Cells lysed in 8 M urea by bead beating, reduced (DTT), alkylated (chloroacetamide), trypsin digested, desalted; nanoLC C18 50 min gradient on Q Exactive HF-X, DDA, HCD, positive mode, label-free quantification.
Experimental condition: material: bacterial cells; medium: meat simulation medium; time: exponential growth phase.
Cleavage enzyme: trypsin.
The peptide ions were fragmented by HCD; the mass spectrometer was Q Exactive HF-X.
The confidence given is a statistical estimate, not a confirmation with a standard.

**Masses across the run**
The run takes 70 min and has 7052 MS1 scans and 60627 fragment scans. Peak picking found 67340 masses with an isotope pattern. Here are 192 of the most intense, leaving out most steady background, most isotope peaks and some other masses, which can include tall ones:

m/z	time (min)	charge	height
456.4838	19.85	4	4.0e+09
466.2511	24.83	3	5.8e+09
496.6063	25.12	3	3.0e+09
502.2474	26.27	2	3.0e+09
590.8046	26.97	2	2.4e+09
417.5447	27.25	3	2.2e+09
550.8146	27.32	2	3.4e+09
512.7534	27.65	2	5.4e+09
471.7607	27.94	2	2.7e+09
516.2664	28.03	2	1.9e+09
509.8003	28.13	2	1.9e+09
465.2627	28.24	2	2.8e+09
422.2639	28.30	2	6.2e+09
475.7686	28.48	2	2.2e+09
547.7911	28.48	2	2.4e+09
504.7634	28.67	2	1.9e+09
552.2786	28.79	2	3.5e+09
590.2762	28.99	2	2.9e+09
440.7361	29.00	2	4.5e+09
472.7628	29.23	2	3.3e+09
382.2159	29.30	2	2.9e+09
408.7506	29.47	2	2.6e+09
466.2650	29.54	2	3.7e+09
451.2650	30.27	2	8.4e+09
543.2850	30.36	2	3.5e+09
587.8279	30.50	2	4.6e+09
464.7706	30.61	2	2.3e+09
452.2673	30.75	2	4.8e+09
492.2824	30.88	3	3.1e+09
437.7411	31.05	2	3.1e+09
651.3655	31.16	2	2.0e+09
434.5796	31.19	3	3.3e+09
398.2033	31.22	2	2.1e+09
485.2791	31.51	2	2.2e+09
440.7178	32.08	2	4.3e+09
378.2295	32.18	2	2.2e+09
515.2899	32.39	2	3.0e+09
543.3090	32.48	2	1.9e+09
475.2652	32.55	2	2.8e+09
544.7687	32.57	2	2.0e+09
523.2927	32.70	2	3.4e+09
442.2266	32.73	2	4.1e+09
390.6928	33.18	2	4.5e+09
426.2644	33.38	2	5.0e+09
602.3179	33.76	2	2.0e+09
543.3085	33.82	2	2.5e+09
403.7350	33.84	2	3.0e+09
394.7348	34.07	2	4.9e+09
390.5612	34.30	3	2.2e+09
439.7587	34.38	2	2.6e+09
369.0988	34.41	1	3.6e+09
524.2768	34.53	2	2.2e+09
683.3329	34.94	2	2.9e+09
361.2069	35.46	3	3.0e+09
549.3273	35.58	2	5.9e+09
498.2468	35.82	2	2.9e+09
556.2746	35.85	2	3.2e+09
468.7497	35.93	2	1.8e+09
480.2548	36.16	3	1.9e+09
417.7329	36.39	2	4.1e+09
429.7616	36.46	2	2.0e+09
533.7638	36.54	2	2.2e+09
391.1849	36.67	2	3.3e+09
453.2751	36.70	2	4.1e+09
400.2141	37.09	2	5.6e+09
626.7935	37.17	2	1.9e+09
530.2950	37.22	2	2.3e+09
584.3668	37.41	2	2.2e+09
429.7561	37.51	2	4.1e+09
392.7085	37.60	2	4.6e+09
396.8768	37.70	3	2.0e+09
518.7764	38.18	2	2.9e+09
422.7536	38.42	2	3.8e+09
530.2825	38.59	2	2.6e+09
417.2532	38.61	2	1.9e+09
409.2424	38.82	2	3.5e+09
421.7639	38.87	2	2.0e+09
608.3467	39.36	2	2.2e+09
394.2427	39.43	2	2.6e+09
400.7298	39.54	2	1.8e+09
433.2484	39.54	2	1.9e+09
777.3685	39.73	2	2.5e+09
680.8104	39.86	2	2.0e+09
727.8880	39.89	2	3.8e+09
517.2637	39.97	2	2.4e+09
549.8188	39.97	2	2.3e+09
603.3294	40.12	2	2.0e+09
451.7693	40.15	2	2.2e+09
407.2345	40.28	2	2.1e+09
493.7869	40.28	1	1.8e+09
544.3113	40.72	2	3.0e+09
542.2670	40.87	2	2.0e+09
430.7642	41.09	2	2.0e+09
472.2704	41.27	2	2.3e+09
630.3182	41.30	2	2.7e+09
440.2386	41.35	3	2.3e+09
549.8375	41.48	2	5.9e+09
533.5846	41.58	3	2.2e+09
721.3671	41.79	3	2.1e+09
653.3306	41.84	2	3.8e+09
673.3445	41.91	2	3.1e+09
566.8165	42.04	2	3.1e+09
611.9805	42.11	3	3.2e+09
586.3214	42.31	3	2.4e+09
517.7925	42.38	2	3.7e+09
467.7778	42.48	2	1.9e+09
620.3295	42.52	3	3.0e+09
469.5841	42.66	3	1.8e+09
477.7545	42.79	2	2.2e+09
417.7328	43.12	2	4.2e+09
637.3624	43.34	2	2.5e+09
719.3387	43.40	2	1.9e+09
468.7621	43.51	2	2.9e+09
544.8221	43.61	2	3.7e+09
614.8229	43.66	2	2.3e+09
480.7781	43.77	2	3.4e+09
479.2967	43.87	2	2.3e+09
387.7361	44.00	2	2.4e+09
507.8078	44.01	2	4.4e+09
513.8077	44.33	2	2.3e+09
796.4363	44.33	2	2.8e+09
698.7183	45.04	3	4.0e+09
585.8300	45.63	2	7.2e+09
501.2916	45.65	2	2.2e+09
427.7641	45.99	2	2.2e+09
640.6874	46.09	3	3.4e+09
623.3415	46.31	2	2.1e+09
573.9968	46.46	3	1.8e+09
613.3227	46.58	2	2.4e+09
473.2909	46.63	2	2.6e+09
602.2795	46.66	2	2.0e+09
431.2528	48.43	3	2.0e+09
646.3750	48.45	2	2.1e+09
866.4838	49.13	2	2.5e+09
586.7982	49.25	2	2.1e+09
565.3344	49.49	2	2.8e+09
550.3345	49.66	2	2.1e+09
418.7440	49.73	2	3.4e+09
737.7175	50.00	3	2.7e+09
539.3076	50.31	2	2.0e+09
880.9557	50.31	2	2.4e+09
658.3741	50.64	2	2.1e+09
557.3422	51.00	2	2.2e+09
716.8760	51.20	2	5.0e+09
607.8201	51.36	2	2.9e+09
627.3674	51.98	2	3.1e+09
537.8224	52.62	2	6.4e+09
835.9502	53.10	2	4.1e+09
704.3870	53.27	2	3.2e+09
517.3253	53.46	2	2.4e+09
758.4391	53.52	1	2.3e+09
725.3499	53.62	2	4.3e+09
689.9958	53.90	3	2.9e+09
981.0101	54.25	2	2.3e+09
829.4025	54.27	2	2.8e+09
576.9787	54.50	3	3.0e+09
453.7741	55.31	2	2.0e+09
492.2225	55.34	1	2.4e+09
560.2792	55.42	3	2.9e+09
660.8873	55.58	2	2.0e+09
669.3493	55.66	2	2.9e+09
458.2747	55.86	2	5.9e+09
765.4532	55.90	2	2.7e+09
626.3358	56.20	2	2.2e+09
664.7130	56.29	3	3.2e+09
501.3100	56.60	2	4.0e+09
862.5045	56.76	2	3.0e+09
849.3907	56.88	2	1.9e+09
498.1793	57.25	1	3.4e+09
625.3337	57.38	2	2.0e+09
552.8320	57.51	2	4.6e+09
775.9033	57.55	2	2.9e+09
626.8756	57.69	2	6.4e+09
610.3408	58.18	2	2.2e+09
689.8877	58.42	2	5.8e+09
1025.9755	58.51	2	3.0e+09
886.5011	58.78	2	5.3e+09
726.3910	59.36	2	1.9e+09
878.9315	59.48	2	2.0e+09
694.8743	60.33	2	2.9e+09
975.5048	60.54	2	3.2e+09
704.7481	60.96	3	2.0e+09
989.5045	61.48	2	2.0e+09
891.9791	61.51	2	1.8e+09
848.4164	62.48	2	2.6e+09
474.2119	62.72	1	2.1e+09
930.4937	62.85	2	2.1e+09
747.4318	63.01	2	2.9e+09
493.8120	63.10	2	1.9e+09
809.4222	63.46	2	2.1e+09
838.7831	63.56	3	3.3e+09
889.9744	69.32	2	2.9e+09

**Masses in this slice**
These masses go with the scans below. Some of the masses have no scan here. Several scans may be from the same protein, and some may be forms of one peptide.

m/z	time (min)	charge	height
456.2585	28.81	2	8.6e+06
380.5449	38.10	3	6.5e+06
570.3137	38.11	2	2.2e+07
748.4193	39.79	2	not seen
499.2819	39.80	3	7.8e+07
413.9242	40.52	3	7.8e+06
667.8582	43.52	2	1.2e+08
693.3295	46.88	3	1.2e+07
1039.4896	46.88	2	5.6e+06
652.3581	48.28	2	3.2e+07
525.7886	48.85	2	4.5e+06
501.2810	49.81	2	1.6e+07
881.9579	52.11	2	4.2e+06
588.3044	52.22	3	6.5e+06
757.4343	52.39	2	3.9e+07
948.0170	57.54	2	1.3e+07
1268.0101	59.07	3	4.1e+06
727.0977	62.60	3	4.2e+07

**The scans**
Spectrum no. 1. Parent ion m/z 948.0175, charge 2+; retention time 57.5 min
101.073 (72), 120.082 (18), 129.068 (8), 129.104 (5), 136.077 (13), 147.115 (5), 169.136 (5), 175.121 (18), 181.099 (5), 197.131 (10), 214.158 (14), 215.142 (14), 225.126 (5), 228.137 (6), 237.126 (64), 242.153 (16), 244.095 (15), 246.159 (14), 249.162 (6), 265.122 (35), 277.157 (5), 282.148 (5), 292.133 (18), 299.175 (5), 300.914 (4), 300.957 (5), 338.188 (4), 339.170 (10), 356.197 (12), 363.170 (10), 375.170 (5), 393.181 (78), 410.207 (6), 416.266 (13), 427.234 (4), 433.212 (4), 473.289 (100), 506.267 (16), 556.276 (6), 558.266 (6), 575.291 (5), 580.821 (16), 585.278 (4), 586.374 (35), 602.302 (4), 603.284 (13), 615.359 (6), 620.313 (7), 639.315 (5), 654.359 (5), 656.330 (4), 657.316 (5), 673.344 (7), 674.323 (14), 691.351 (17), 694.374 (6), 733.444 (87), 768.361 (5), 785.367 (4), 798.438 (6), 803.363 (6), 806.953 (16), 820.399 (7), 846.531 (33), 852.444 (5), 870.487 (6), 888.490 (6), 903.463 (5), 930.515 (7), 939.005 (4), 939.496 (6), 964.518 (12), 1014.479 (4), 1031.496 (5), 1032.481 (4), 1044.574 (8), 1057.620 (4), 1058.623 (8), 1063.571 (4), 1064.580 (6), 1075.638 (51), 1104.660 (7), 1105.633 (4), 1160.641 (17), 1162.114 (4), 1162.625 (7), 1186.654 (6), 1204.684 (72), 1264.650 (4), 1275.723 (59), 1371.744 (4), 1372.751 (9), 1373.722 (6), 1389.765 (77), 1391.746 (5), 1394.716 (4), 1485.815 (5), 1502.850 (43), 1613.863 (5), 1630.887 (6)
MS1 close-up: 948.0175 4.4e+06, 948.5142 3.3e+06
Annotated peaks:
- y1 +R, 175.121
- y2 +A, 246.159
- y4 +GL, 416.266
- y5 +G, 473.289
- y6 +I, 586.374
- y7 +F, 733.444
- y8 +I, 846.531
- y10 +QT, 1075.638
- y11 +E, 1204.684
- y12 +A, 1275.723
- y13 +N, 1389.765
- y14 +L, 1502.850
- b2 +TY, 265.122
- b3 +Q, 393.181
- b4 +L, 506.267
- b5 +N, 620.313
- b6 +A, 691.351
- b7 +E, 820.399
- y10-H2O, 1057.620
- y13-H2O, 1371.744
- y13-NH3, 1372.751
- y14-NH3, 1485.815
- y15-H2O++, 806.953
- y16-H2O++, 888.490
- b3-H2O, 375.170
- b5-H2O, 602.302
- b5-NH3, 603.284
- b6-H2O, 673.344
- b6-NH3, 674.323
- b7-NH3, 803.363
- b9-H2O, 1031.496
- b9-NH3, 1032.481
- a2, 237.126
- prec-H2O++, 939.005
- prec-NH3++, 939.496
- int(TI-H2O), 197.131
- int(QL-CO), 214.158
- int(TI), 215.142
- int(LN), 228.137
- int(QL), 242.153
- int(YQ), 292.133
- int(LNA), 299.175
- int(QLN), 356.197
- int(QLNA), 427.234
- immonium Q, 101.073
- immonium F, 120.082
- immonium Y, 136.077
Likeliest peptide: TYQLNAEQTIFIGGLAR, 99%
Protein: Ribosome biogenesis GTPase YqeH (yqeH, A0AB35FXV2)

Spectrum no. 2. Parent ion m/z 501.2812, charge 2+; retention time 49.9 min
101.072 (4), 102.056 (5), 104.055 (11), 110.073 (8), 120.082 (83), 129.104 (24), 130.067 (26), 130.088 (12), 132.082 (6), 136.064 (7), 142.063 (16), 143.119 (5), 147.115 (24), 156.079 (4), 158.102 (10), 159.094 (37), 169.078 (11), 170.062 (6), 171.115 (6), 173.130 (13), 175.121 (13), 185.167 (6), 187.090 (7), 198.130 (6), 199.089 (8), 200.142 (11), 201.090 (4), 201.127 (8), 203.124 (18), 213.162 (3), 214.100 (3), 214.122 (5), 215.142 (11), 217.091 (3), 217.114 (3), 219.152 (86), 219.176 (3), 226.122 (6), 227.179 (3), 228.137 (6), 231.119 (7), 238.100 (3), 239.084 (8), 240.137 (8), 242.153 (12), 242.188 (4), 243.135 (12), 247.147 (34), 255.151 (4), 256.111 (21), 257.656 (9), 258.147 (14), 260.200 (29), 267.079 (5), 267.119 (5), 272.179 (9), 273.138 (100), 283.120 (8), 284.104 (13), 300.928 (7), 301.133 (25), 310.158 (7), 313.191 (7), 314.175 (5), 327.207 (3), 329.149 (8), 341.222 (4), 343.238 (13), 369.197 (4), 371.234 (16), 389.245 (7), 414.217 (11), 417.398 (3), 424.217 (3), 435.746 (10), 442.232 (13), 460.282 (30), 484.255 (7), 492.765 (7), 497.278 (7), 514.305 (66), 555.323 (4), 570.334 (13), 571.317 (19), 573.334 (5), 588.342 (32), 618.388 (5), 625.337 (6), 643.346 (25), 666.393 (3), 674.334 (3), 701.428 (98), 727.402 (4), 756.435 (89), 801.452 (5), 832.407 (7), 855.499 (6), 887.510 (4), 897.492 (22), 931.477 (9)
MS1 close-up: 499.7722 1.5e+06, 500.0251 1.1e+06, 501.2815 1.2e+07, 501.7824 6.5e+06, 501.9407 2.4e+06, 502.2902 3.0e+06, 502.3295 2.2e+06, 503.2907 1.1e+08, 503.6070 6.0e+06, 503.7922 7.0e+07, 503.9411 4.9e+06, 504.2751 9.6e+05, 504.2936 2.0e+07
Annotated peaks:
- y1 +K, 147.115
- y2 +L, 260.200
- y3 +E, 389.245
- y4 +A, 460.282
- y5 +Q, 588.342
- y6 +L, 701.428
- y7 +W, 887.510
- b2 +NW, 301.133
- b3 +L, 414.217
- y1-H2O, 129.104
- y1-NH3, 130.088
- y2-H2O, 242.188
- y3-H2O, 371.234
- y5-H2O, 570.334
- y5-NH3, 571.317
- y7-NH3++, 435.746
- b2-H2O, 283.120
- b2-NH3, 284.104
- a2, 273.138
- prec-NH3++, 492.765
- int(LQA), 313.191
- int(AEL), 314.175
- int(QAE), 329.149
- int(LQAE), 442.232
- immonium Q, 101.072
- immonium E, 102.056
- immonium W, 159.094
Likeliest peptide: NWLQAELK, 99%
Protein: Ribosome biogenesis GTPase YqeH (yqeH, A0AB35FXV2)
Apparently also in the isolation window: FVIEPLER, 2+, precursor 501.79. Ions: y1 175.121, b2 247.147, y4 514.305, y5 643.346, y6 756.435, y7 855.499

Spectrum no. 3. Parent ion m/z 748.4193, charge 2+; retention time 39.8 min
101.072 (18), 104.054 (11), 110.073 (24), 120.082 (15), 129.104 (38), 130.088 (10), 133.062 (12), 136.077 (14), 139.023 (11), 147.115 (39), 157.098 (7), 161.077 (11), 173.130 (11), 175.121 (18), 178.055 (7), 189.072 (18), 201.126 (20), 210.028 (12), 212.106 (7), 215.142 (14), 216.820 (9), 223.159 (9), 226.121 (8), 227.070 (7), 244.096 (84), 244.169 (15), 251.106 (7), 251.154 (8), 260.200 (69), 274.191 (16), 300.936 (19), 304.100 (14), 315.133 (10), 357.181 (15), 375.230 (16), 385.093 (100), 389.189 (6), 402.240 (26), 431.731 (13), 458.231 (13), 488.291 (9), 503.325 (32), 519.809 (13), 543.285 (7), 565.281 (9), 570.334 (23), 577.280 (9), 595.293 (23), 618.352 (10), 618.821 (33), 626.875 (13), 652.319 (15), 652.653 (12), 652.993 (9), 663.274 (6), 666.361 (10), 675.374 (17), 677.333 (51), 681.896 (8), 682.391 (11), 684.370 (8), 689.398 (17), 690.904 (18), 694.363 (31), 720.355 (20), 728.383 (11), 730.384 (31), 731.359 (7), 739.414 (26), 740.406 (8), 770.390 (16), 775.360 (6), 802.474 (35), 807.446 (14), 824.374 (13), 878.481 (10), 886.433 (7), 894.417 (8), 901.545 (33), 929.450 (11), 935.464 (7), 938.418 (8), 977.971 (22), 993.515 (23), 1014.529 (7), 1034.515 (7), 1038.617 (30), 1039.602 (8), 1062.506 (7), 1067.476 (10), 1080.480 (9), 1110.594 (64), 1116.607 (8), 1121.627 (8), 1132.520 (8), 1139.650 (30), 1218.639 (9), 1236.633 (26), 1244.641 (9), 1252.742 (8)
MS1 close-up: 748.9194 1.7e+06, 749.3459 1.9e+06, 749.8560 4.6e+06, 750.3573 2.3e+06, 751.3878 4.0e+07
Annotated peaks:
- y1 +K, 147.115
- y2 +L, 260.200
- y3 +D, 375.230
- y4 +K, 503.325
- y5 +D, 618.352
- y6 +A, 689.398
- y7 +L, 802.474
- y8 +V, 901.545
- y9 +H, 1038.617
- y9++, 519.809
- y10 +T, 1139.650
- y10++, 570.334
- y11 +I, 1252.742
- y11++, 626.875
- y12++ +Q, 690.904
- b2 +DQ, 244.096
- b3 +I, 357.181
- b4 +T, 458.231
- b5 +H, 595.293
- b6 +V, 694.363
- b7 +L, 807.446
- b8 +A, 878.481
- b9 +D, 993.515
- b11 +KD, 1236.633
- b11++, 618.821
- b12++ +L, 675.374
- y1-H2O, 129.104
- y1-NH3, 130.088
- y12-H2O++, 681.896
- y12-NH3++, 682.391
- b2-NH3, 227.070
- b5-H2O, 577.280
- b6-NH3, 677.333
- b11-H2O, 1218.639
- b12-H2O++, 666.361
- prec-H2O++, 739.414
- int(IT), 215.142
- immonium Q, 101.072
- immonium H, 110.073
Likeliest peptide: DQITHVLADKDLK, 99%
Protein: Ribosome biogenesis GTPase YqeH (yqeH, A0AB35FXV2)

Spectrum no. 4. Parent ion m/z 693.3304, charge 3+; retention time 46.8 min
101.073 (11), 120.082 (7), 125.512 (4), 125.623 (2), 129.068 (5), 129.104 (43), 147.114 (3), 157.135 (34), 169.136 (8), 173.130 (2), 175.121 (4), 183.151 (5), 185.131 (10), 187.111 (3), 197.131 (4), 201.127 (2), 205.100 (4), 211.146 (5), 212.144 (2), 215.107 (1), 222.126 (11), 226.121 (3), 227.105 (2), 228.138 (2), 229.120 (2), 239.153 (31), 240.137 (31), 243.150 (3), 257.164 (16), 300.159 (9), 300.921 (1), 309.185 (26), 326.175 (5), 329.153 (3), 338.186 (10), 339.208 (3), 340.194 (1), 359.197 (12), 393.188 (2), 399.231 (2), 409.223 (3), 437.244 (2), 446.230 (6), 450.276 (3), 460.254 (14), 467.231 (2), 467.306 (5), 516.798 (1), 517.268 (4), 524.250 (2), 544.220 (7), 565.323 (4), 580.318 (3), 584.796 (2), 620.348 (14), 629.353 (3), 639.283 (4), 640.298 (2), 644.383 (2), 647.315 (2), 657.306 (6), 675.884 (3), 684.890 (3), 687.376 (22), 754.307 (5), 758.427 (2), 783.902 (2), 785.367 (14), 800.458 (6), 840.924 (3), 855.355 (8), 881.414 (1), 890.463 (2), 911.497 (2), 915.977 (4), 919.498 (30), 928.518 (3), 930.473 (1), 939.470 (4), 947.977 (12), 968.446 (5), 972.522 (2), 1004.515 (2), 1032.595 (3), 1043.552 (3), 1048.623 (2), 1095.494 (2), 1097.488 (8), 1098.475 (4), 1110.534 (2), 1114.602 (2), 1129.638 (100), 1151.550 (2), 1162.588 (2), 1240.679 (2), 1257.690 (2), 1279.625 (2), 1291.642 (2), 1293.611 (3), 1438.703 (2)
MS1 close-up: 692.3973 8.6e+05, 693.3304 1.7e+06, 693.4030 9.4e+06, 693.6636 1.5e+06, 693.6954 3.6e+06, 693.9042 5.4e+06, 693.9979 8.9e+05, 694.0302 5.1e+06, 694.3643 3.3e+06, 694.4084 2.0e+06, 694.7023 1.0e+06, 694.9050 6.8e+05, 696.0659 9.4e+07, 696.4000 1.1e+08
Annotated peaks:
- y1 +R, 175.121
- y3 +FS, 409.223
- y4 +D, 524.250
- y5 +D, 639.283
- y6 +D, 754.307
- y7 +T, 855.355
- y8 +L, 968.446
- y9 +E, 1097.488
- y11 +PV, 1293.611
- y11++, 647.315
- b4, 544.220
- b5 +I, 657.306
- b5++, 329.153
- b6 +Q, 785.367
- b6++, 393.188
- b9 +PVE, 1110.534
- immonium Q, 101.073
- immonium F, 120.082
Likeliest peptide: HYNEIQPVELTDDDFSR, 90%
Protein: Ribosome biogenesis GTPase YqeH (yqeH, A0AB35FXV2)
Apparently also in the isolation window: AIDVNKFESM[+15.9949]QIGLASPDK, 3+, precursor 693.70. Ions: y1 147.114, b2 185.131, b3 300.159, y3 359.197, b4 399.231, y4 446.230, y5 517.268, y7 687.376, y8 800.458, y9 928.518, b9 1004.515, b10 1151.550, y11 1162.588, y12 1291.642, y13 1438.703

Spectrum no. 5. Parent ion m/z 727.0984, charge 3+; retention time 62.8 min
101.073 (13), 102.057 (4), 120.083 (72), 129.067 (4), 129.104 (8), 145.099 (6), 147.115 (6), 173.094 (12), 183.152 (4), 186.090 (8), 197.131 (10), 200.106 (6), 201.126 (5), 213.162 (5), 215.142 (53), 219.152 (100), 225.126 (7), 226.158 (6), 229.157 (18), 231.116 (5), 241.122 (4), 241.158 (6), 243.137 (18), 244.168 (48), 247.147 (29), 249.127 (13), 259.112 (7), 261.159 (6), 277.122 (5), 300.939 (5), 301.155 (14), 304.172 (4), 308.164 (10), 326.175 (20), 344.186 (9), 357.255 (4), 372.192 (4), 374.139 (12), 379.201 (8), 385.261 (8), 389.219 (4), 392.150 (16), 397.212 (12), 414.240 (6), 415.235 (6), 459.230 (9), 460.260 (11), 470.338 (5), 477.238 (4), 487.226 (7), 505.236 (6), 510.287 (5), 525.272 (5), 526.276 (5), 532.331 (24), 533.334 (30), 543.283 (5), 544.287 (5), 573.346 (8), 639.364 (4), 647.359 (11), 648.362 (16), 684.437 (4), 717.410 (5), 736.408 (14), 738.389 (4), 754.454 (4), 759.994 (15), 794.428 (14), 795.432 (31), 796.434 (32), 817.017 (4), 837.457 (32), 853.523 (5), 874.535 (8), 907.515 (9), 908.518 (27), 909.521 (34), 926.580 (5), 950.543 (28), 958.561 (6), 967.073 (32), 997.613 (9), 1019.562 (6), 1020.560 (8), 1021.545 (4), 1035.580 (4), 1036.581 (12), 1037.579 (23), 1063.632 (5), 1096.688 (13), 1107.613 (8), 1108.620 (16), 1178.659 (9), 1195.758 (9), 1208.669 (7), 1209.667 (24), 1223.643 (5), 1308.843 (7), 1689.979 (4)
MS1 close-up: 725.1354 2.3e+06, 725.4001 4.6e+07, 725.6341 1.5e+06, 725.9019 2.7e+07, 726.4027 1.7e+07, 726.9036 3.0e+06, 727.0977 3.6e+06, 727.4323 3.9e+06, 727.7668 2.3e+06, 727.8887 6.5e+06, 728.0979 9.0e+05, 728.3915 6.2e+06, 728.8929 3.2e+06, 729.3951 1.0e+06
Annotated peaks:
- y1 +K, 147.115
- y2 +P, 244.168
- y3 +L, 357.255
- y4 +L, 470.338
- y6 +VD, 684.437
- y8 +NK, 926.580
- y9 +A, 997.613
- y10 +V, 1096.688
- y11 +V, 1195.758
- y12 +L, 1308.843
- y14++ +PI, 759.994
- y15++ +N, 817.017
- y16++ +D, 874.535
- y18++ +GQ, 967.073
- b2 +FV, 247.147
- b3 +G, 304.172
- y1-H2O, 129.104
- y2-H2O, 226.158
- y18-NH3++, 958.561
- a2, 219.152
- immonium Q, 101.073
- immonium F, 120.083
Likeliest peptide: FVGQDNPILVVANKVDLLPK, 99%
Protein: Ribosome biogenesis GTPase YqeH (yqeH, A0AB35FXV2)

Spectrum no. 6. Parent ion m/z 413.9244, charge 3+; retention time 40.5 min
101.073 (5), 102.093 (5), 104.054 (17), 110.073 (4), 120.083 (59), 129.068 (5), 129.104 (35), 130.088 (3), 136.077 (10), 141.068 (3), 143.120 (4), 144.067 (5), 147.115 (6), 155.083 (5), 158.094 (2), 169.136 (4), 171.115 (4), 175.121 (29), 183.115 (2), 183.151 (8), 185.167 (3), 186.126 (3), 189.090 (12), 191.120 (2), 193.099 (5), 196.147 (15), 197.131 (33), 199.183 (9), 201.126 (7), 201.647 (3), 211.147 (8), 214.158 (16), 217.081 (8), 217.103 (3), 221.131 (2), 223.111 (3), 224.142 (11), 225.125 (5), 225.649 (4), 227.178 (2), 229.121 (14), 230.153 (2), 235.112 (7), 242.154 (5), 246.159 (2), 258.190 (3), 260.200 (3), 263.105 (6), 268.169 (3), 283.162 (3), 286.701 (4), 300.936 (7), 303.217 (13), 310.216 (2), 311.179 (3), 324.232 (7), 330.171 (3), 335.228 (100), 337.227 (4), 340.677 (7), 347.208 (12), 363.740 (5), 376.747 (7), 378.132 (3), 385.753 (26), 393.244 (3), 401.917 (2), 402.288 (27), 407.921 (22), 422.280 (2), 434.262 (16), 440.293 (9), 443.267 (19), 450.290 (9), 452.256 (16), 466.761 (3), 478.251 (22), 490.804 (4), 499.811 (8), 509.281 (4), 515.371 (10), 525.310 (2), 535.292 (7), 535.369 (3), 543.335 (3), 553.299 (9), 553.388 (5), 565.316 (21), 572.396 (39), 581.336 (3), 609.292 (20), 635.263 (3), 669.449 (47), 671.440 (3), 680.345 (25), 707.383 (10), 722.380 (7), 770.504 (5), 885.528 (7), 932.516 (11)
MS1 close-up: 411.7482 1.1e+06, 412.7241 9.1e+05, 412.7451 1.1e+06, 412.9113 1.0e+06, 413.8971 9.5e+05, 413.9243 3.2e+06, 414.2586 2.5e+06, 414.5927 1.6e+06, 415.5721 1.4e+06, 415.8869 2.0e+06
Annotated peaks:
- y1 +R, 175.121
- y2 +K, 303.217
- y3 +V, 402.288
- y3++, 201.647
- y4 +I, 515.371
- y4++, 258.190
- y5 +G, 572.396
- y5++, 286.701
- y6 +P, 669.449
- y6++, 335.228
- y7 +T, 770.504
- y7++, 385.753
- y8 +D, 885.528
- y8++, 443.267
- y9++ +I, 499.811
- b2 +QL, 242.154
- y1-NH3, 158.094
- y7-H2O++, 376.747
- y8-H2O++, 434.262
- y9-H2O++, 490.804
- b2-H2O, 224.142
- b2-NH3, 225.125
- b3-H2O, 337.227
- b4-H2O, 452.256
- b7-H2O, 707.383
- a1, 101.073
- a2, 214.158
- prec-H2O+++, 407.921
- int(GI-CO), 143.120
- int(PG), 155.083
- int(GI), 171.115
- int(LI-CO), 199.183
- int(ID-CO), 201.126
- int(LI), 227.178
- int(ID), 229.121
- int(PGI), 268.169
- int(IDT), 330.171
Likeliest peptide: QLIDTPGIVKR, 99%
Protein: Ribosome biogenesis GTPase YqeH (yqeH, A0AB35FXV2)

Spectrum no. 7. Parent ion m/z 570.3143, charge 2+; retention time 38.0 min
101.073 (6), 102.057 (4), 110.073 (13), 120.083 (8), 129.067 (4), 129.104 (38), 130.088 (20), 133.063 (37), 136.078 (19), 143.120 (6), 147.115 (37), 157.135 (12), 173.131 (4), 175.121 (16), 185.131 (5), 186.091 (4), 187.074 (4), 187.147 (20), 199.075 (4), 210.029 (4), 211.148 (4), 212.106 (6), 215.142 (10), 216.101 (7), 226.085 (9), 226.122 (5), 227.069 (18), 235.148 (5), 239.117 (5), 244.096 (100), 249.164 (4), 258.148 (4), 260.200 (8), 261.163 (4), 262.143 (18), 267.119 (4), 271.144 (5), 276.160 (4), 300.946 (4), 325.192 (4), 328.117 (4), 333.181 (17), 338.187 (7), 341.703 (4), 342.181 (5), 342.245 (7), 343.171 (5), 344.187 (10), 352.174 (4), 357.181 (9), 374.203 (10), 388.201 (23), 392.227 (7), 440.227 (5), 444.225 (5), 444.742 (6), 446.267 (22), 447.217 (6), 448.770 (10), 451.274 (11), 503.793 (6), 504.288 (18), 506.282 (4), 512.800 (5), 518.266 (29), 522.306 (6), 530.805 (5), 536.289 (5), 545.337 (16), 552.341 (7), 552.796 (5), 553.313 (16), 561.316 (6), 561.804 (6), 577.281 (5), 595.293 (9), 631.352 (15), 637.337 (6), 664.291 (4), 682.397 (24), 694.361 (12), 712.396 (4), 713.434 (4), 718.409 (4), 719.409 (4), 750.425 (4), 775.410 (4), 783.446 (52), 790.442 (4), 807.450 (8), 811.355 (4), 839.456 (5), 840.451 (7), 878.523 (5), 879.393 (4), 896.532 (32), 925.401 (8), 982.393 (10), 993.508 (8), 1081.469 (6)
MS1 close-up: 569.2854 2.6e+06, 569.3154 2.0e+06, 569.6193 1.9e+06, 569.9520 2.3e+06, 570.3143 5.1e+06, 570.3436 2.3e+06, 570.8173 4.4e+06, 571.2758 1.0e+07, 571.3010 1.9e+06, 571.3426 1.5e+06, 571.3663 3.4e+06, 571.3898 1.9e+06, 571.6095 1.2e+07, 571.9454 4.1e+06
Against scan 3, the neutral mass is about 356.21 Da lighter. Recurring here: scan 3's b2, b3, b5, b6, b7, b9 and y1. Moved by the same mass: that scan's y5 to 262.143 (y2 here), y6 to 333.181 (y3 here), y7 to 446.267 (y4 here), y8 to 545.337 (y5 here), y9 to 682.397 (y6 here).
Annotated peaks:
- y1 +K, 147.115
- y2 +D, 262.143
- y3 +A, 333.181
- y4 +L, 446.267
- y5 +V, 545.337
- y6 +H, 682.397
- y6++, 341.703
- y7 +T, 783.446
- y7++, 392.227
- y8 +I, 896.532
- y8++, 448.770
- y9++ +Q, 512.800
- b2 +DQ, 244.096
- b3 +I, 357.181
- b5 +TH, 595.293
- b6 +V, 694.361
- b7 +L, 807.450
- b9 +AD, 993.508
- y1-H2O, 129.104
- y1-NH3, 130.088
- y8-H2O, 878.523
- y9-H2O++, 503.793
- y9-NH3++, 504.288
- b2-H2O, 226.085
- b2-NH3, 227.069
- b5-H2O, 577.281
- a2, 216.101
- prec-NH3++, 561.804
- int(LA-CO), 157.135
- int(LA), 185.131
- int(AD), 187.074
- int(IT-CO), 187.147
- int(IT), 215.142
- int(TH), 239.117
- int(THV), 338.187
- int(ITHV), 451.274
- immonium Q, 101.073
- immonium H, 110.073
Likeliest peptide: DQITHVLADK, 99%
Protein: Ribosome biogenesis GTPase YqeH (yqeH, A0AB35FXV2)

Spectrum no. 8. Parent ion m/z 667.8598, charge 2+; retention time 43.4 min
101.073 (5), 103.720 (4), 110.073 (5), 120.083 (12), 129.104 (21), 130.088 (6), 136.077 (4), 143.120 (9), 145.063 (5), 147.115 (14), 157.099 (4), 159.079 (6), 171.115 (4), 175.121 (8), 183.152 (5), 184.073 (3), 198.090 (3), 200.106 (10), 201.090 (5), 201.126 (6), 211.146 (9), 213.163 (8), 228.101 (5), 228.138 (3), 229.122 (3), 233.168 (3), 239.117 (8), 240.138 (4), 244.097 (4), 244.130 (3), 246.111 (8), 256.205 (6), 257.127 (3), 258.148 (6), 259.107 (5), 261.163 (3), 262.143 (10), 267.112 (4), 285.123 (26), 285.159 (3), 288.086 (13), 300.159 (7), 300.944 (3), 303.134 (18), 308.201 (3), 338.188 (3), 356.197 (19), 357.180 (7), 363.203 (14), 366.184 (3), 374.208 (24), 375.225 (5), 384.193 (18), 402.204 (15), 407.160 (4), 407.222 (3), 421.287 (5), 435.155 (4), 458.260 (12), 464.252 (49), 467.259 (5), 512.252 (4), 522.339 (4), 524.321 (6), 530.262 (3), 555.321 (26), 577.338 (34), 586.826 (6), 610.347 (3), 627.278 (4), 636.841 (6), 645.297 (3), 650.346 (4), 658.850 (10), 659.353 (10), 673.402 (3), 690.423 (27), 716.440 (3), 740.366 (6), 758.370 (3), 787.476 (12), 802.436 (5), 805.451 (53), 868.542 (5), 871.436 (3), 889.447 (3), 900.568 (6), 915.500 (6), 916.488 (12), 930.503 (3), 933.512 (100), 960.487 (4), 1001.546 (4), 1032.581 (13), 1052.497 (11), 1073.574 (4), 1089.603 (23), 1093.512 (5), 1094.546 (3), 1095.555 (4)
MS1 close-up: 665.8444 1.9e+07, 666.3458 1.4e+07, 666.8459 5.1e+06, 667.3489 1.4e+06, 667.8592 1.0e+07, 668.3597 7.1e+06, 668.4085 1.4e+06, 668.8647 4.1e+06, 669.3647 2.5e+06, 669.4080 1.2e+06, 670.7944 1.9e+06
Annotated peaks:
- y1 +R, 175.121
- y3 +TS, 363.203
- y4 +T, 464.252
- y5 +I, 577.338
- y6 +L, 690.423
- y7 +D, 805.451
- y8 +Q, 933.512
- y8++, 467.259
- y9 +V, 1032.581
- y10 +G, 1089.603
- b2 +SG, 145.063
- b3 +T, 246.111
- b4 +G, 303.134
- b5 +V, 402.204
- b6 +Q, 530.262
- b7 +D, 645.297
- b8 +L, 758.370
- y6-NH3, 673.402
- y8-H2O, 915.500
- y8-NH3, 916.488
- y11-H2O++, 586.826
- b3-H2O, 228.101
- b4-H2O, 285.123
- b5-H2O, 384.193
- b6-H2O, 512.252
- b7-H2O, 627.278
- b8-H2O, 740.366
- a5, 374.208
- prec-H2O++, 658.850
- int(GV-CO), 129.104
- int(GV), 157.099
- int(GT), 159.079
- int(DL-CO), 201.126
- int(VQ), 228.138
- int(DL), 229.122
- int(TGV-H2O), 240.138
- int(QD), 244.097
- int(TGV), 258.148
- int(GVQ), 285.159
- int(QDL), 357.180
- immonium Q, 101.073
- prec-H2O++ isotope, 659.353
Likeliest peptide: SGTGVQDLITTSR, 99%
Protein: Ribosome biogenesis GTPase YqeH (yqeH, A0AB35FXV2)

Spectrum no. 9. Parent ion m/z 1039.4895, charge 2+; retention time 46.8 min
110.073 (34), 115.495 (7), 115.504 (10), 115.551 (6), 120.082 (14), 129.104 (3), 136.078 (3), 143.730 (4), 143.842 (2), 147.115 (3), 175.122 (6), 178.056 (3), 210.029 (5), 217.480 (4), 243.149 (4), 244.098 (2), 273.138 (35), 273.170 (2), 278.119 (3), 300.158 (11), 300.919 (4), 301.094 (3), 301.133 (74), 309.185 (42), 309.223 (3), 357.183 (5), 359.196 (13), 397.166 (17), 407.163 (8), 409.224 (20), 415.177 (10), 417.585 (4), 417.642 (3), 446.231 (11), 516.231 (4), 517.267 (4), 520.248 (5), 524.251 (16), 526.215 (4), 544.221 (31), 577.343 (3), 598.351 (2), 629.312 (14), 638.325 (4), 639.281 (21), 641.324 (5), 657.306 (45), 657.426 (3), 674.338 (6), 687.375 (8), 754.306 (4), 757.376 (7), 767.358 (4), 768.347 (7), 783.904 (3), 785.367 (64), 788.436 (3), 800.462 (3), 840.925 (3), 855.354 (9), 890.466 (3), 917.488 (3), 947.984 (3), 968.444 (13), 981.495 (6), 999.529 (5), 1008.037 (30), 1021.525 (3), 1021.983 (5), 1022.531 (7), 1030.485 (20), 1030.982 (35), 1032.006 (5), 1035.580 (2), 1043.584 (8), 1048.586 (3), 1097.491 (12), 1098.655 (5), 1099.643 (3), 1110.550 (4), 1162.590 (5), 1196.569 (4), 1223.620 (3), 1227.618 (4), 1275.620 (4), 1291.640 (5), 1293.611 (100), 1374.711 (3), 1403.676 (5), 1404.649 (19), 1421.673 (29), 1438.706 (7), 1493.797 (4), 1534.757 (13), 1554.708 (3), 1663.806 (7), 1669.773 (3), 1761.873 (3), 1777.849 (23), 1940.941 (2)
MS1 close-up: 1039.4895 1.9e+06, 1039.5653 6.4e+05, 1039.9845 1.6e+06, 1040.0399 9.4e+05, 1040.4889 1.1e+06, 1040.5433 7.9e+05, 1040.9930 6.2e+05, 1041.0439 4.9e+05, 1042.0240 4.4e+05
Same neutral mass as scan 4, in a different charge state and at about the same time. Shared peaks include that scan's y3, y4, y5, y6, y7, y8, y9 and y11.
Annotated peaks:
- y1 +R, 175.122
- y3 +FS, 409.224
- y4 +D, 524.251
- y5 +D, 639.281
- y6 +D, 754.306
- y7 +T, 855.354
- y8 +L, 968.444
- y9 +E, 1097.491
- y11 +PV, 1293.611
- y12 +Q, 1421.673
- y13 +I, 1534.757
- y14 +E, 1663.806
- y15 +N, 1777.849
- b2 +HY, 301.133
- b3 +N, 415.177
- b4 +E, 544.221
- b5 +I, 657.306
- b6 +Q, 785.367
- b8 +PV, 981.495
- b10 +EL, 1223.620
- y12-NH3, 1404.649
- b3-H2O, 397.166
- b4-H2O, 526.215
- b6-H2O, 767.358
- b6-NH3, 768.347
- a2, 273.138
- a5, 629.312
- a6, 757.376
- prec-H2O++, 1030.485
- prec-NH3++, 1030.982
- int(NE), 244.098
- int(YN), 278.119
- int(NEI), 357.183
- int(YNE), 407.163
- int(YNEI), 520.248
- immonium H, 110.073
- immonium F, 120.082
- immonium Y, 136.078
Likeliest peptide: HYNEIQPVELTDDDFSR, 99%
Protein: Ribosome biogenesis GTPase YqeH (yqeH, A0AB35FXV2)
Apparently also in the isolation window: AIDVNKFESM[+15.9949]QIGLASPDK, 2+, precursor 1040.04. Ions: y1 147.115, b3 300.158, y3 359.196, y4 446.231, y5 517.267, y7 687.375, b7 788.436, y8 800.462, b8 917.488, y11 1162.590, y12 1291.640, y13 1438.706

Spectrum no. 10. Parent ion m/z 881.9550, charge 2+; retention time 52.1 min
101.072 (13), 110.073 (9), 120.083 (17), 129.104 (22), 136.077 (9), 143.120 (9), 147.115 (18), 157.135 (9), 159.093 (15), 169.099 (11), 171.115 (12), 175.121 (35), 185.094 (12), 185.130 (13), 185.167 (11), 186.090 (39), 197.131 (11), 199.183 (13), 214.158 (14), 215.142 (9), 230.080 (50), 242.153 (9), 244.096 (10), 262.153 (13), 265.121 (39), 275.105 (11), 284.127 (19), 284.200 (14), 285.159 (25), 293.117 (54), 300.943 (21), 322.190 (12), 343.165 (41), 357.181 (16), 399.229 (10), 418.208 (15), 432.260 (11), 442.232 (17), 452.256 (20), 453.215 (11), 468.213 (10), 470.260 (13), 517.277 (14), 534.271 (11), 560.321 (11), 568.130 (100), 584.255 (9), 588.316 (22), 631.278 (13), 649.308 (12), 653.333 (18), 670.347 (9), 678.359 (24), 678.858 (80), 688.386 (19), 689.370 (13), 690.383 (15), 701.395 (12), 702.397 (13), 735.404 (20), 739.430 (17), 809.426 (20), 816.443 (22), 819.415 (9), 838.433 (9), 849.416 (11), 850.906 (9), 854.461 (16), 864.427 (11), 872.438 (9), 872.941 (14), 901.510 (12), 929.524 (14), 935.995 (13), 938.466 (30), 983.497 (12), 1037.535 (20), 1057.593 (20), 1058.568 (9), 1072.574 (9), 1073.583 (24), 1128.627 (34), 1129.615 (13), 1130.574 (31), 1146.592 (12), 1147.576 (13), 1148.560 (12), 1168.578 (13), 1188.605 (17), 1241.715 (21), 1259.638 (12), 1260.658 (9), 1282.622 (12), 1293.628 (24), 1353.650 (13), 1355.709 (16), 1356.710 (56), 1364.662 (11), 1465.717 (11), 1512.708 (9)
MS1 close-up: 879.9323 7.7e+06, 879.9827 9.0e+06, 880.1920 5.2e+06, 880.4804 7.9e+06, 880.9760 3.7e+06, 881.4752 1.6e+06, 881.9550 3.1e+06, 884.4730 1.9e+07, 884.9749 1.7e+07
Annotated peaks:
- y1 +R, 175.121
- y6, 739.430
- y7 +N[+0.9840], 854.461
- y8 +E, 983.497
- y9 +F, 1130.574
- y10 +Y, 1293.628
- y11 +A, 1364.662
- y12 +T, 1465.717
- y14++ +PI, 838.433
- b2 +SP, 185.094
- b4 +IT, 399.229
- b5 +A, 470.260
- b5-H2O, 452.256
- prec-H2O++, 872.941
- immonium H, 110.073
- immonium F, 120.083
- immonium Y, 136.077
Likeliest peptide: SPITAYFEN[+0.9840]NLSLHR, 98%
Protein: Ribosome biogenesis GTPase YqeH (yqeH, A0AB35FXV2)

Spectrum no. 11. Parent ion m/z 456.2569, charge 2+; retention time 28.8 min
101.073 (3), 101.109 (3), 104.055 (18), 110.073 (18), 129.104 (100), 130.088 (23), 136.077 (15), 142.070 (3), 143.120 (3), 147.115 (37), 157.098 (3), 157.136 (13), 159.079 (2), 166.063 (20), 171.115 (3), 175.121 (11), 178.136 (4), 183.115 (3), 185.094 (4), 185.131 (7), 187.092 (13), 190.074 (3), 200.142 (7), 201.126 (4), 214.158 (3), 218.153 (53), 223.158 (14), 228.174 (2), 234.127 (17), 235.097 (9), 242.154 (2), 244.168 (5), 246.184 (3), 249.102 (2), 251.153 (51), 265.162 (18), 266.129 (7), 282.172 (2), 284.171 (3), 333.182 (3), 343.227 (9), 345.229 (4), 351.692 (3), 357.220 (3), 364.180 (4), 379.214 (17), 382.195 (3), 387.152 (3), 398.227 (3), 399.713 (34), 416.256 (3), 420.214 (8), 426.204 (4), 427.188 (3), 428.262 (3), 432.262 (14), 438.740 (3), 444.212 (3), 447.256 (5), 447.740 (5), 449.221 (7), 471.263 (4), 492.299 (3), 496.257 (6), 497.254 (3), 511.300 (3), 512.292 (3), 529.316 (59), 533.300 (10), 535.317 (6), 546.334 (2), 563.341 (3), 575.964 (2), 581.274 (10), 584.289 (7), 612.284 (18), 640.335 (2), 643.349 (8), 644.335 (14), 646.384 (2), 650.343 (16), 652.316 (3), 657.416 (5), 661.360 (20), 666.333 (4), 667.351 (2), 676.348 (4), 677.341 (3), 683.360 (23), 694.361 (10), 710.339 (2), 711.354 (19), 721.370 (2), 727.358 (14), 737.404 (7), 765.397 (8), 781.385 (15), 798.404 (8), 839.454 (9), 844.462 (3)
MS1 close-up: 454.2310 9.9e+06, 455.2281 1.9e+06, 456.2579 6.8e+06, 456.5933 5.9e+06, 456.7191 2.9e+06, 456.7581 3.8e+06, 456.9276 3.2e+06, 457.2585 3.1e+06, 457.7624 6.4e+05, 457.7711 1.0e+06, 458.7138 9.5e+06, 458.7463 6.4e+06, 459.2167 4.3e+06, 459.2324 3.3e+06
Annotated peaks:
- y1 +K, 147.115
- y2 +A, 218.153
- y3 +D, 333.182
- y4 +S, 420.214
- y5 +I, 533.300
- y6 +Q, 661.360
- y7++ +H, 399.713
- b2 +LH, 251.153
- b3 +Q, 379.214
- b4 +I, 492.299
- b6 +SD, 694.361
- b7 +A, 765.397
- y1-H2O, 129.104
- y1-NH3, 130.088
- y2-H2O, 200.142
- y2-NH3, 201.126
- y6-H2O, 643.349
- y6-NH3, 644.335
- b6-H2O, 676.348
- a2, 223.158
- a7, 737.404
- prec-H2O++, 447.256
- prec-NH3++, 447.740
- int(QISD), 444.212
- immonium Q, 101.073
- immonium K, 101.109
- immonium H, 110.073
Likeliest peptide: LHQISDAK, 99%
Protein: Ribosome biogenesis GTPase YqeH (yqeH, A0AB35FXV2)

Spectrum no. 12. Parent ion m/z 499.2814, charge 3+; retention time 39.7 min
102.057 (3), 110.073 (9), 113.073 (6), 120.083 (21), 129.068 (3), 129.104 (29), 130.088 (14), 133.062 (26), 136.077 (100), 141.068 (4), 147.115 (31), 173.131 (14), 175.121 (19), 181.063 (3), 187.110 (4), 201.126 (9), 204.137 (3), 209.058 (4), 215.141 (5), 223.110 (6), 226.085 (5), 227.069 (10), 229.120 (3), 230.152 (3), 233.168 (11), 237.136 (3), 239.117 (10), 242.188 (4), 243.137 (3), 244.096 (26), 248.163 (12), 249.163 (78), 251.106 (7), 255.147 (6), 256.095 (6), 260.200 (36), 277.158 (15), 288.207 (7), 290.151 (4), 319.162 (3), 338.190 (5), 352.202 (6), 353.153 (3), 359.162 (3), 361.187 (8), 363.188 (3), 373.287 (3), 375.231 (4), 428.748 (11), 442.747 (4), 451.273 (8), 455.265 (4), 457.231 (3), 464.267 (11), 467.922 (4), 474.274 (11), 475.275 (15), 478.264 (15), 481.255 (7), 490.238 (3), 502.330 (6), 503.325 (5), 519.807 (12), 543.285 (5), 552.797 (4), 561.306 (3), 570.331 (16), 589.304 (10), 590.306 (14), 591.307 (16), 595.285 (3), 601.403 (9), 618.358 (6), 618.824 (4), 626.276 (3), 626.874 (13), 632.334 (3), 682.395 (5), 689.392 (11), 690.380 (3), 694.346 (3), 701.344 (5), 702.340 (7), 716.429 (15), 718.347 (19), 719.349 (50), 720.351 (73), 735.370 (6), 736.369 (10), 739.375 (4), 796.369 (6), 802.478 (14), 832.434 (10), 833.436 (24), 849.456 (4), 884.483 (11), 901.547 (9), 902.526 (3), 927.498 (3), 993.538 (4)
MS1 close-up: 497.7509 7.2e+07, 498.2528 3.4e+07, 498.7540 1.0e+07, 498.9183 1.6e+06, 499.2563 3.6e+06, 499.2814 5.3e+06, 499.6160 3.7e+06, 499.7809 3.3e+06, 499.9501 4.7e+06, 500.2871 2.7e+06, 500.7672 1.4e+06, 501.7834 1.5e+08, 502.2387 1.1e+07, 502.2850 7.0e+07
The same neutral mass as scan 3, at another charge and at about the same time. The peaks in common include that scan's y3, y4, y6, y7, y8, y9++, y10++ and y11++.
Annotated peaks:
- y1 +K, 147.115
- y2 +L, 260.200
- y3 +D, 375.231
- y4 +K, 503.325
- y6 +AD, 689.392
- y7 +L, 802.478
- y8 +V, 901.547
- y8++, 451.273
- y9++ +H, 519.807
- y10++ +T, 570.331
- y11++ +I, 626.874
- b2 +DQ, 244.096
- b5 +ITH, 595.285
- b10++, 561.306
- b11++ +D, 618.824
- y1-H2O, 129.104
- y1-NH3, 130.088
- y2-H2O, 242.188
- y11-NH3++, 618.358
- y12-NH3++, 682.395
- b2-H2O, 226.085
- b2-NH3, 227.069
- b10-NH3++, 552.797
- int(ITH), 352.202
- int(DKD), 359.162
- immonium H, 110.073
Likeliest peptide: DQITHVLADKDLK, 99%
Protein: Ribosome biogenesis GTPase YqeH (yqeH, A0AB35FXV2)
Apparently also in the isolation window: YLEDLADR, 2+, precursor 497.75. Ions: y1 175.121, b2 277.158, y2 290.151, y3 361.187, y4 474.274, y5 589.304, y6 718.347

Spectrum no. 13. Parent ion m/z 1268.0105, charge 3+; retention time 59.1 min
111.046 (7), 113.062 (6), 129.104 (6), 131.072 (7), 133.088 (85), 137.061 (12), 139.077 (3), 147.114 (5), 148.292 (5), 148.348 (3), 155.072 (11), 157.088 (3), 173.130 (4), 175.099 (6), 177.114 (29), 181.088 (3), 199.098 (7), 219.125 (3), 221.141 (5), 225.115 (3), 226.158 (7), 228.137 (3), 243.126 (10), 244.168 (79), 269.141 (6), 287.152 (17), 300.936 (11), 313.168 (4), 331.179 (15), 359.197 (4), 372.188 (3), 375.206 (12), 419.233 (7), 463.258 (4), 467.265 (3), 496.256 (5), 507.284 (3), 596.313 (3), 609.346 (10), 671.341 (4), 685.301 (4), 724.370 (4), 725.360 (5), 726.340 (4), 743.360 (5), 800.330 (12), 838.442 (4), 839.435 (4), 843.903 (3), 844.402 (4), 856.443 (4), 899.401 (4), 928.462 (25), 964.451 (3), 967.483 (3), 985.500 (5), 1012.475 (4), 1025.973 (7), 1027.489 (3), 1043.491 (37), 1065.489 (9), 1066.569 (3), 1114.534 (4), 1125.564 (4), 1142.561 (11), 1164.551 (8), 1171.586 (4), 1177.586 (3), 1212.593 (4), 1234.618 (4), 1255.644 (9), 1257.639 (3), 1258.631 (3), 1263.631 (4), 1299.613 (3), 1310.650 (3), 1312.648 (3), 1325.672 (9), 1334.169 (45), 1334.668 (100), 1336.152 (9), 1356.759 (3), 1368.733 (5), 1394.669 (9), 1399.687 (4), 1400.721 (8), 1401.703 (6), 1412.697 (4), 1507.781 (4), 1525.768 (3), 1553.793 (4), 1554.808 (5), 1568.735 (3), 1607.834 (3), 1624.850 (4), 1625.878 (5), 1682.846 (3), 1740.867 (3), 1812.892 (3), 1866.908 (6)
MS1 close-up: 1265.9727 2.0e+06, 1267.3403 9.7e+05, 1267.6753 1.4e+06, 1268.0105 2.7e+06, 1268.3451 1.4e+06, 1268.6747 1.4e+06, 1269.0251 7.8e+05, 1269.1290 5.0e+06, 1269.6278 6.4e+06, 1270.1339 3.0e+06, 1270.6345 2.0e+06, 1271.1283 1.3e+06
Annotated peaks:
- y10, 1212.593
- y11 +L, 1325.672
- y13 +DL, 1553.793
- y17++, 1012.475
- b20++, 1066.569
- y20-NH3++, 1171.586
- b28-H2O++, 1507.781
- y13 isotope, 1554.808
Likeliest peptide: AQGIKPVDIFLTSATHPQNLDDLLDTIDNHREGR selected as M+2, 55%; something unlisted, 45%
Protein: Ribosome biogenesis GTPase YqeH (yqeH, A0AB35FXV2), if the peptide is right

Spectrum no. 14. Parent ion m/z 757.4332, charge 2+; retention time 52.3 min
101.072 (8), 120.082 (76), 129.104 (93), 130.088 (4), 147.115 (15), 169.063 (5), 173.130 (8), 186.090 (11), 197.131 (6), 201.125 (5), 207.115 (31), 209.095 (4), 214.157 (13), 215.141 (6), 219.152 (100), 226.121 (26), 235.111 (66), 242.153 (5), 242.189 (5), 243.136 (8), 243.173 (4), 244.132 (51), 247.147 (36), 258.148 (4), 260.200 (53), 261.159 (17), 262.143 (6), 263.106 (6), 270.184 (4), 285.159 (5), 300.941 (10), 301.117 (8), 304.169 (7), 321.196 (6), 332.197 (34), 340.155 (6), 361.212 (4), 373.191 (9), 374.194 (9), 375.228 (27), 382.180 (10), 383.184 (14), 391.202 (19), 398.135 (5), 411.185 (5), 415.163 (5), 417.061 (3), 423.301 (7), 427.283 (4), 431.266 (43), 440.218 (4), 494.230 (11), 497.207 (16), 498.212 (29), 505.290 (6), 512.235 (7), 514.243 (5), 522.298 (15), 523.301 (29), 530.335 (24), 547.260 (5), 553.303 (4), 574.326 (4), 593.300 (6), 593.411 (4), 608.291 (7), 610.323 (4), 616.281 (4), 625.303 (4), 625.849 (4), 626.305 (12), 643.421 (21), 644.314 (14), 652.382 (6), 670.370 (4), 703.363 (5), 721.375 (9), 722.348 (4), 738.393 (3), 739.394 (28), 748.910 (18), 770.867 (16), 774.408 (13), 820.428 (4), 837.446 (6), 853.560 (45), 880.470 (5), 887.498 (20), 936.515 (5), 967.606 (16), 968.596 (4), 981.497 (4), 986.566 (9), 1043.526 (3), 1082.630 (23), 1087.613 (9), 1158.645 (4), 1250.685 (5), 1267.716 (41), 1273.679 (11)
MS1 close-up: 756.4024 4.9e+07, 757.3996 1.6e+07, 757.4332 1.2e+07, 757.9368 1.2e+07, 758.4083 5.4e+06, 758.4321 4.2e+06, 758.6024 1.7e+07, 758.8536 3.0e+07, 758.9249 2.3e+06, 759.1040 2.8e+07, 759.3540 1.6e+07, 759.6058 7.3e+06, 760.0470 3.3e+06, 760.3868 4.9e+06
Relative to scan 5, this peptide measures about 665.42 Da lighter. Shared peaks include that scan's b2, b3 and y1. Shifted by that mass: scan 5's y8 to 261.159 (y2 here), y9 to 332.197 (y3 here), y10 to 431.266 (y4 here), y11 to 530.335 (y5 here), y12 to 643.421 (y6 here).
Annotated peaks:
- y1 +K, 147.115
- y2 +N, 261.159
- y3 +A, 332.197
- y4 +V, 431.266
- y5 +V, 530.335
- y6 +L, 643.421
- y8 +PI, 853.560
- y8++, 427.283
- y9 +N, 967.606
- y10 +D, 1082.630
- y12 +GQ, 1267.716
- b2 +FV, 247.147
- b3 +G, 304.169
- b5 +QD, 547.260
- y1-H2O, 129.104
- y1-NH3, 130.088
- y2-NH3, 244.132
- y12-NH3, 1250.685
- y12-NH3++, 625.849
- a2, 219.152
- prec-NH3++, 748.910
- int(GQ), 186.090
- int(VVA), 270.184
- int(VGQ), 285.159
- int(GQD), 301.117
- int(GQDN), 415.163
- int(PILV), 423.301
- int(DNPI), 440.218
- int(PILVVA), 593.411
- immonium Q, 101.072
- immonium F, 120.082
Likeliest peptide: FVGQDNPILVVANK, 99%
Protein: Ribosome biogenesis GTPase YqeH (yqeH, A0AB35FXV2)

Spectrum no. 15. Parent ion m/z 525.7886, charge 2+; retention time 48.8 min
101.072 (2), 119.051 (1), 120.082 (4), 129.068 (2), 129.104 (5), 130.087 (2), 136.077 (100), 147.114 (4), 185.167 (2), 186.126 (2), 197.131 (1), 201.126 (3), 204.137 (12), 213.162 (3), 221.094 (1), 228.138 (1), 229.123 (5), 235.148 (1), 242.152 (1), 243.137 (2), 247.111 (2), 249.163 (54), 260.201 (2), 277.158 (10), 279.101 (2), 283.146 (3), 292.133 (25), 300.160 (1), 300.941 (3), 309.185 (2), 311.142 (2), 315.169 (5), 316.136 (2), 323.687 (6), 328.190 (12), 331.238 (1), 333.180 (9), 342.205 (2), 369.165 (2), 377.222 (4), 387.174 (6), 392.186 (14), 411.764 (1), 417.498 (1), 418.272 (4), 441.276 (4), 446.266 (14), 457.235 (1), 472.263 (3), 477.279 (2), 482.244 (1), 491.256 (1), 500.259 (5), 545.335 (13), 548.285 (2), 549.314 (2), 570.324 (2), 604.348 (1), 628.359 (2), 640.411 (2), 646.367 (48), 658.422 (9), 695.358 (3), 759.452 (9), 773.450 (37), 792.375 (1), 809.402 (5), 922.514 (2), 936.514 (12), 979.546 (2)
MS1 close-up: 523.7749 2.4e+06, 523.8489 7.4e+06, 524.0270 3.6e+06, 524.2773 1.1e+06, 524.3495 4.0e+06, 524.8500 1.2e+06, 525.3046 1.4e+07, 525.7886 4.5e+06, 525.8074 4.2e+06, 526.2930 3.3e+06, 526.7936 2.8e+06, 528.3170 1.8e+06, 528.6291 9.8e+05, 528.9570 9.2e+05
Annotated peaks:
- y1 +K, 147.114
- y2 +L, 260.201
- y3 +A, 331.238
- y4 +S, 418.272
- y5 +M, 549.314
- y6 +P, 646.367
- y6++, 323.687
- y7 +L, 759.452
- y8 +Y, 922.514
- y9 +G, 979.546
- b2 +AG, 129.068
- b3 +Y, 292.133
- y1-H2O, 129.104
- y1-NH3, 130.087
- y6-H2O, 628.359
- y6-NH3++, 315.169
- a2, 101.072
- int(GY), 221.094
- int(YL-CO), 249.163
- int(YL), 277.158
- int(PMS), 316.136
- int(PMSA), 387.174
- int(PMSAL), 500.259
- immonium Y, 136.077
Likeliest peptide: AGYLPMSALK, 90%
Protein: Ribosome biogenesis GTPase YqeH (yqeH, A0AB35FXV2)

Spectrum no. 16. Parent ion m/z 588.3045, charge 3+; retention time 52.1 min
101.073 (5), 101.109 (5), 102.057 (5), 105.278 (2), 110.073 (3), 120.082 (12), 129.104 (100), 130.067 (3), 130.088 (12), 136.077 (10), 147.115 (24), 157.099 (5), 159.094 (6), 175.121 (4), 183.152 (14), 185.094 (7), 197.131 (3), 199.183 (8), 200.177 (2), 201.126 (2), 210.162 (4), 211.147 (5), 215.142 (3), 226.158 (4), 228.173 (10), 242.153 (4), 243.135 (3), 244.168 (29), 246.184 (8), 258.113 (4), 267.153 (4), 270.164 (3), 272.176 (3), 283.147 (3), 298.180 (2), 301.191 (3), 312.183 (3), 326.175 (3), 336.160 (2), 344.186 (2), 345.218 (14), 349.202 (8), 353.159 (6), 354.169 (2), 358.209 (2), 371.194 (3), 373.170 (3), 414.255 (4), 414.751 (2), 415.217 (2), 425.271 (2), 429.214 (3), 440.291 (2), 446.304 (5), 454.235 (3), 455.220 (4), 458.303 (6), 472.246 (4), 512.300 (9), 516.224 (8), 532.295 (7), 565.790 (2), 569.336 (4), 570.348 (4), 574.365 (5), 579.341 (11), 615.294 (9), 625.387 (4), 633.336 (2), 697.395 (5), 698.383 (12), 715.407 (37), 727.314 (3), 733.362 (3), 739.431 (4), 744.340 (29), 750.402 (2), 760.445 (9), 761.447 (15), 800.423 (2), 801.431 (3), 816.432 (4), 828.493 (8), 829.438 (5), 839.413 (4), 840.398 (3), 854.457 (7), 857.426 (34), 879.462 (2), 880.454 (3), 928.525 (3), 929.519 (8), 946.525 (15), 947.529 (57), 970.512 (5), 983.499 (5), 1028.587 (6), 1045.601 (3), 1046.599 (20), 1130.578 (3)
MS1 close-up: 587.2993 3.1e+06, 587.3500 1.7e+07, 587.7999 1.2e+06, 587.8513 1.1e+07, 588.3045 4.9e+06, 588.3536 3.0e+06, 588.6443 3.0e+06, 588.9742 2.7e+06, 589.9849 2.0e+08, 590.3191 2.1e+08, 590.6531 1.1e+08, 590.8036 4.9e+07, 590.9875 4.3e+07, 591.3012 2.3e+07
The same neutral mass as scan 10, at another charge and at about the same time. The peaks in common include that scan's b2, y1, y6, y7, y8 and y9.
Annotated peaks:
- y1 +R, 175.121
- y2 +H, 312.183
- y3 +L, 425.271
- y4 +S, 512.300
- y5 +L, 625.387
- y6 +N, 739.431
- y7 +N[+0.9840], 854.457
- y8 +E, 983.499
- y9 +F, 1130.578
- y9++, 565.790
- y12++ +TAY, 733.362
- b2 +SP, 185.094
- b3 +I, 298.180
- b6 +TAY, 633.336
- y14-H2O++, 829.438
- a2, 157.099
- immonium E, 102.057
- immonium H, 110.073
- immonium F, 120.082
- immonium Y, 136.077
Likeliest peptide: SPITAYFEN[+0.9840]NLSLHR, 85%; SPITAYFENN[+0.9840]LSLHR, 5%
Protein: Ribosome biogenesis GTPase YqeH (yqeH, A0AB35FXV2)

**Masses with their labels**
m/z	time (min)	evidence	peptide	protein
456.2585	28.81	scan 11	LHQISDAK	yqeH
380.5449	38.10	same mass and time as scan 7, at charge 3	DQITHVLADK	yqeH
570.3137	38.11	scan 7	DQITHVLADK	yqeH
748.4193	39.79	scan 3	DQITHVLADKDLK	yqeH
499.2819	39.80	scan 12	DQITHVLADKDLK	yqeH
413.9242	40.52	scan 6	QLIDTPGIVKR	yqeH
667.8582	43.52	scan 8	SGTGVQDLITTSR	yqeH
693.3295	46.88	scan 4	HYNEIQPVELTDDDFSR	yqeH
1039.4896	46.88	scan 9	HYNEIQPVELTDDDFSR	yqeH
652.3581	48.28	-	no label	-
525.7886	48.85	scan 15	AGYLPMSALK	yqeH
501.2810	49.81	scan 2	NWLQAELK	yqeH
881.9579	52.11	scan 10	SPITAYFEN[+0.9840]NLSLHR	yqeH
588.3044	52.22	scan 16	SPITAYFEN[+0.9840]NLSLHR (site uncertain)	yqeH
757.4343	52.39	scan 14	FVGQDNPILVVANK	yqeH
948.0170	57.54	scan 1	TYQLNAEQTIFIGGLAR	yqeH
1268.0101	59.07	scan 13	AQGIKPVDIFLTSATHPQNLDDLLDTIDNHREGR selected as M+2 (uncertain)	yqeH, if the peptide is right
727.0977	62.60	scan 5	FVGQDNPILVVANKVDLLPK	yqeH

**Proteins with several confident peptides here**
- Scans 1, 2, 3, 4, 5, 6, 7, 8, 9, 10, 11, 12, 14, 15 and 16: 12 peptides of Ribosome biogenesis GTPase YqeH (yqeH, A0AB35FXV2). These scans cover residues 36-45, 63-79, 81-88, 111-130, 139-146, 202-214, 232-255, 267-283 and 292-306 of its 382 residues. Scan 13 may belong here too.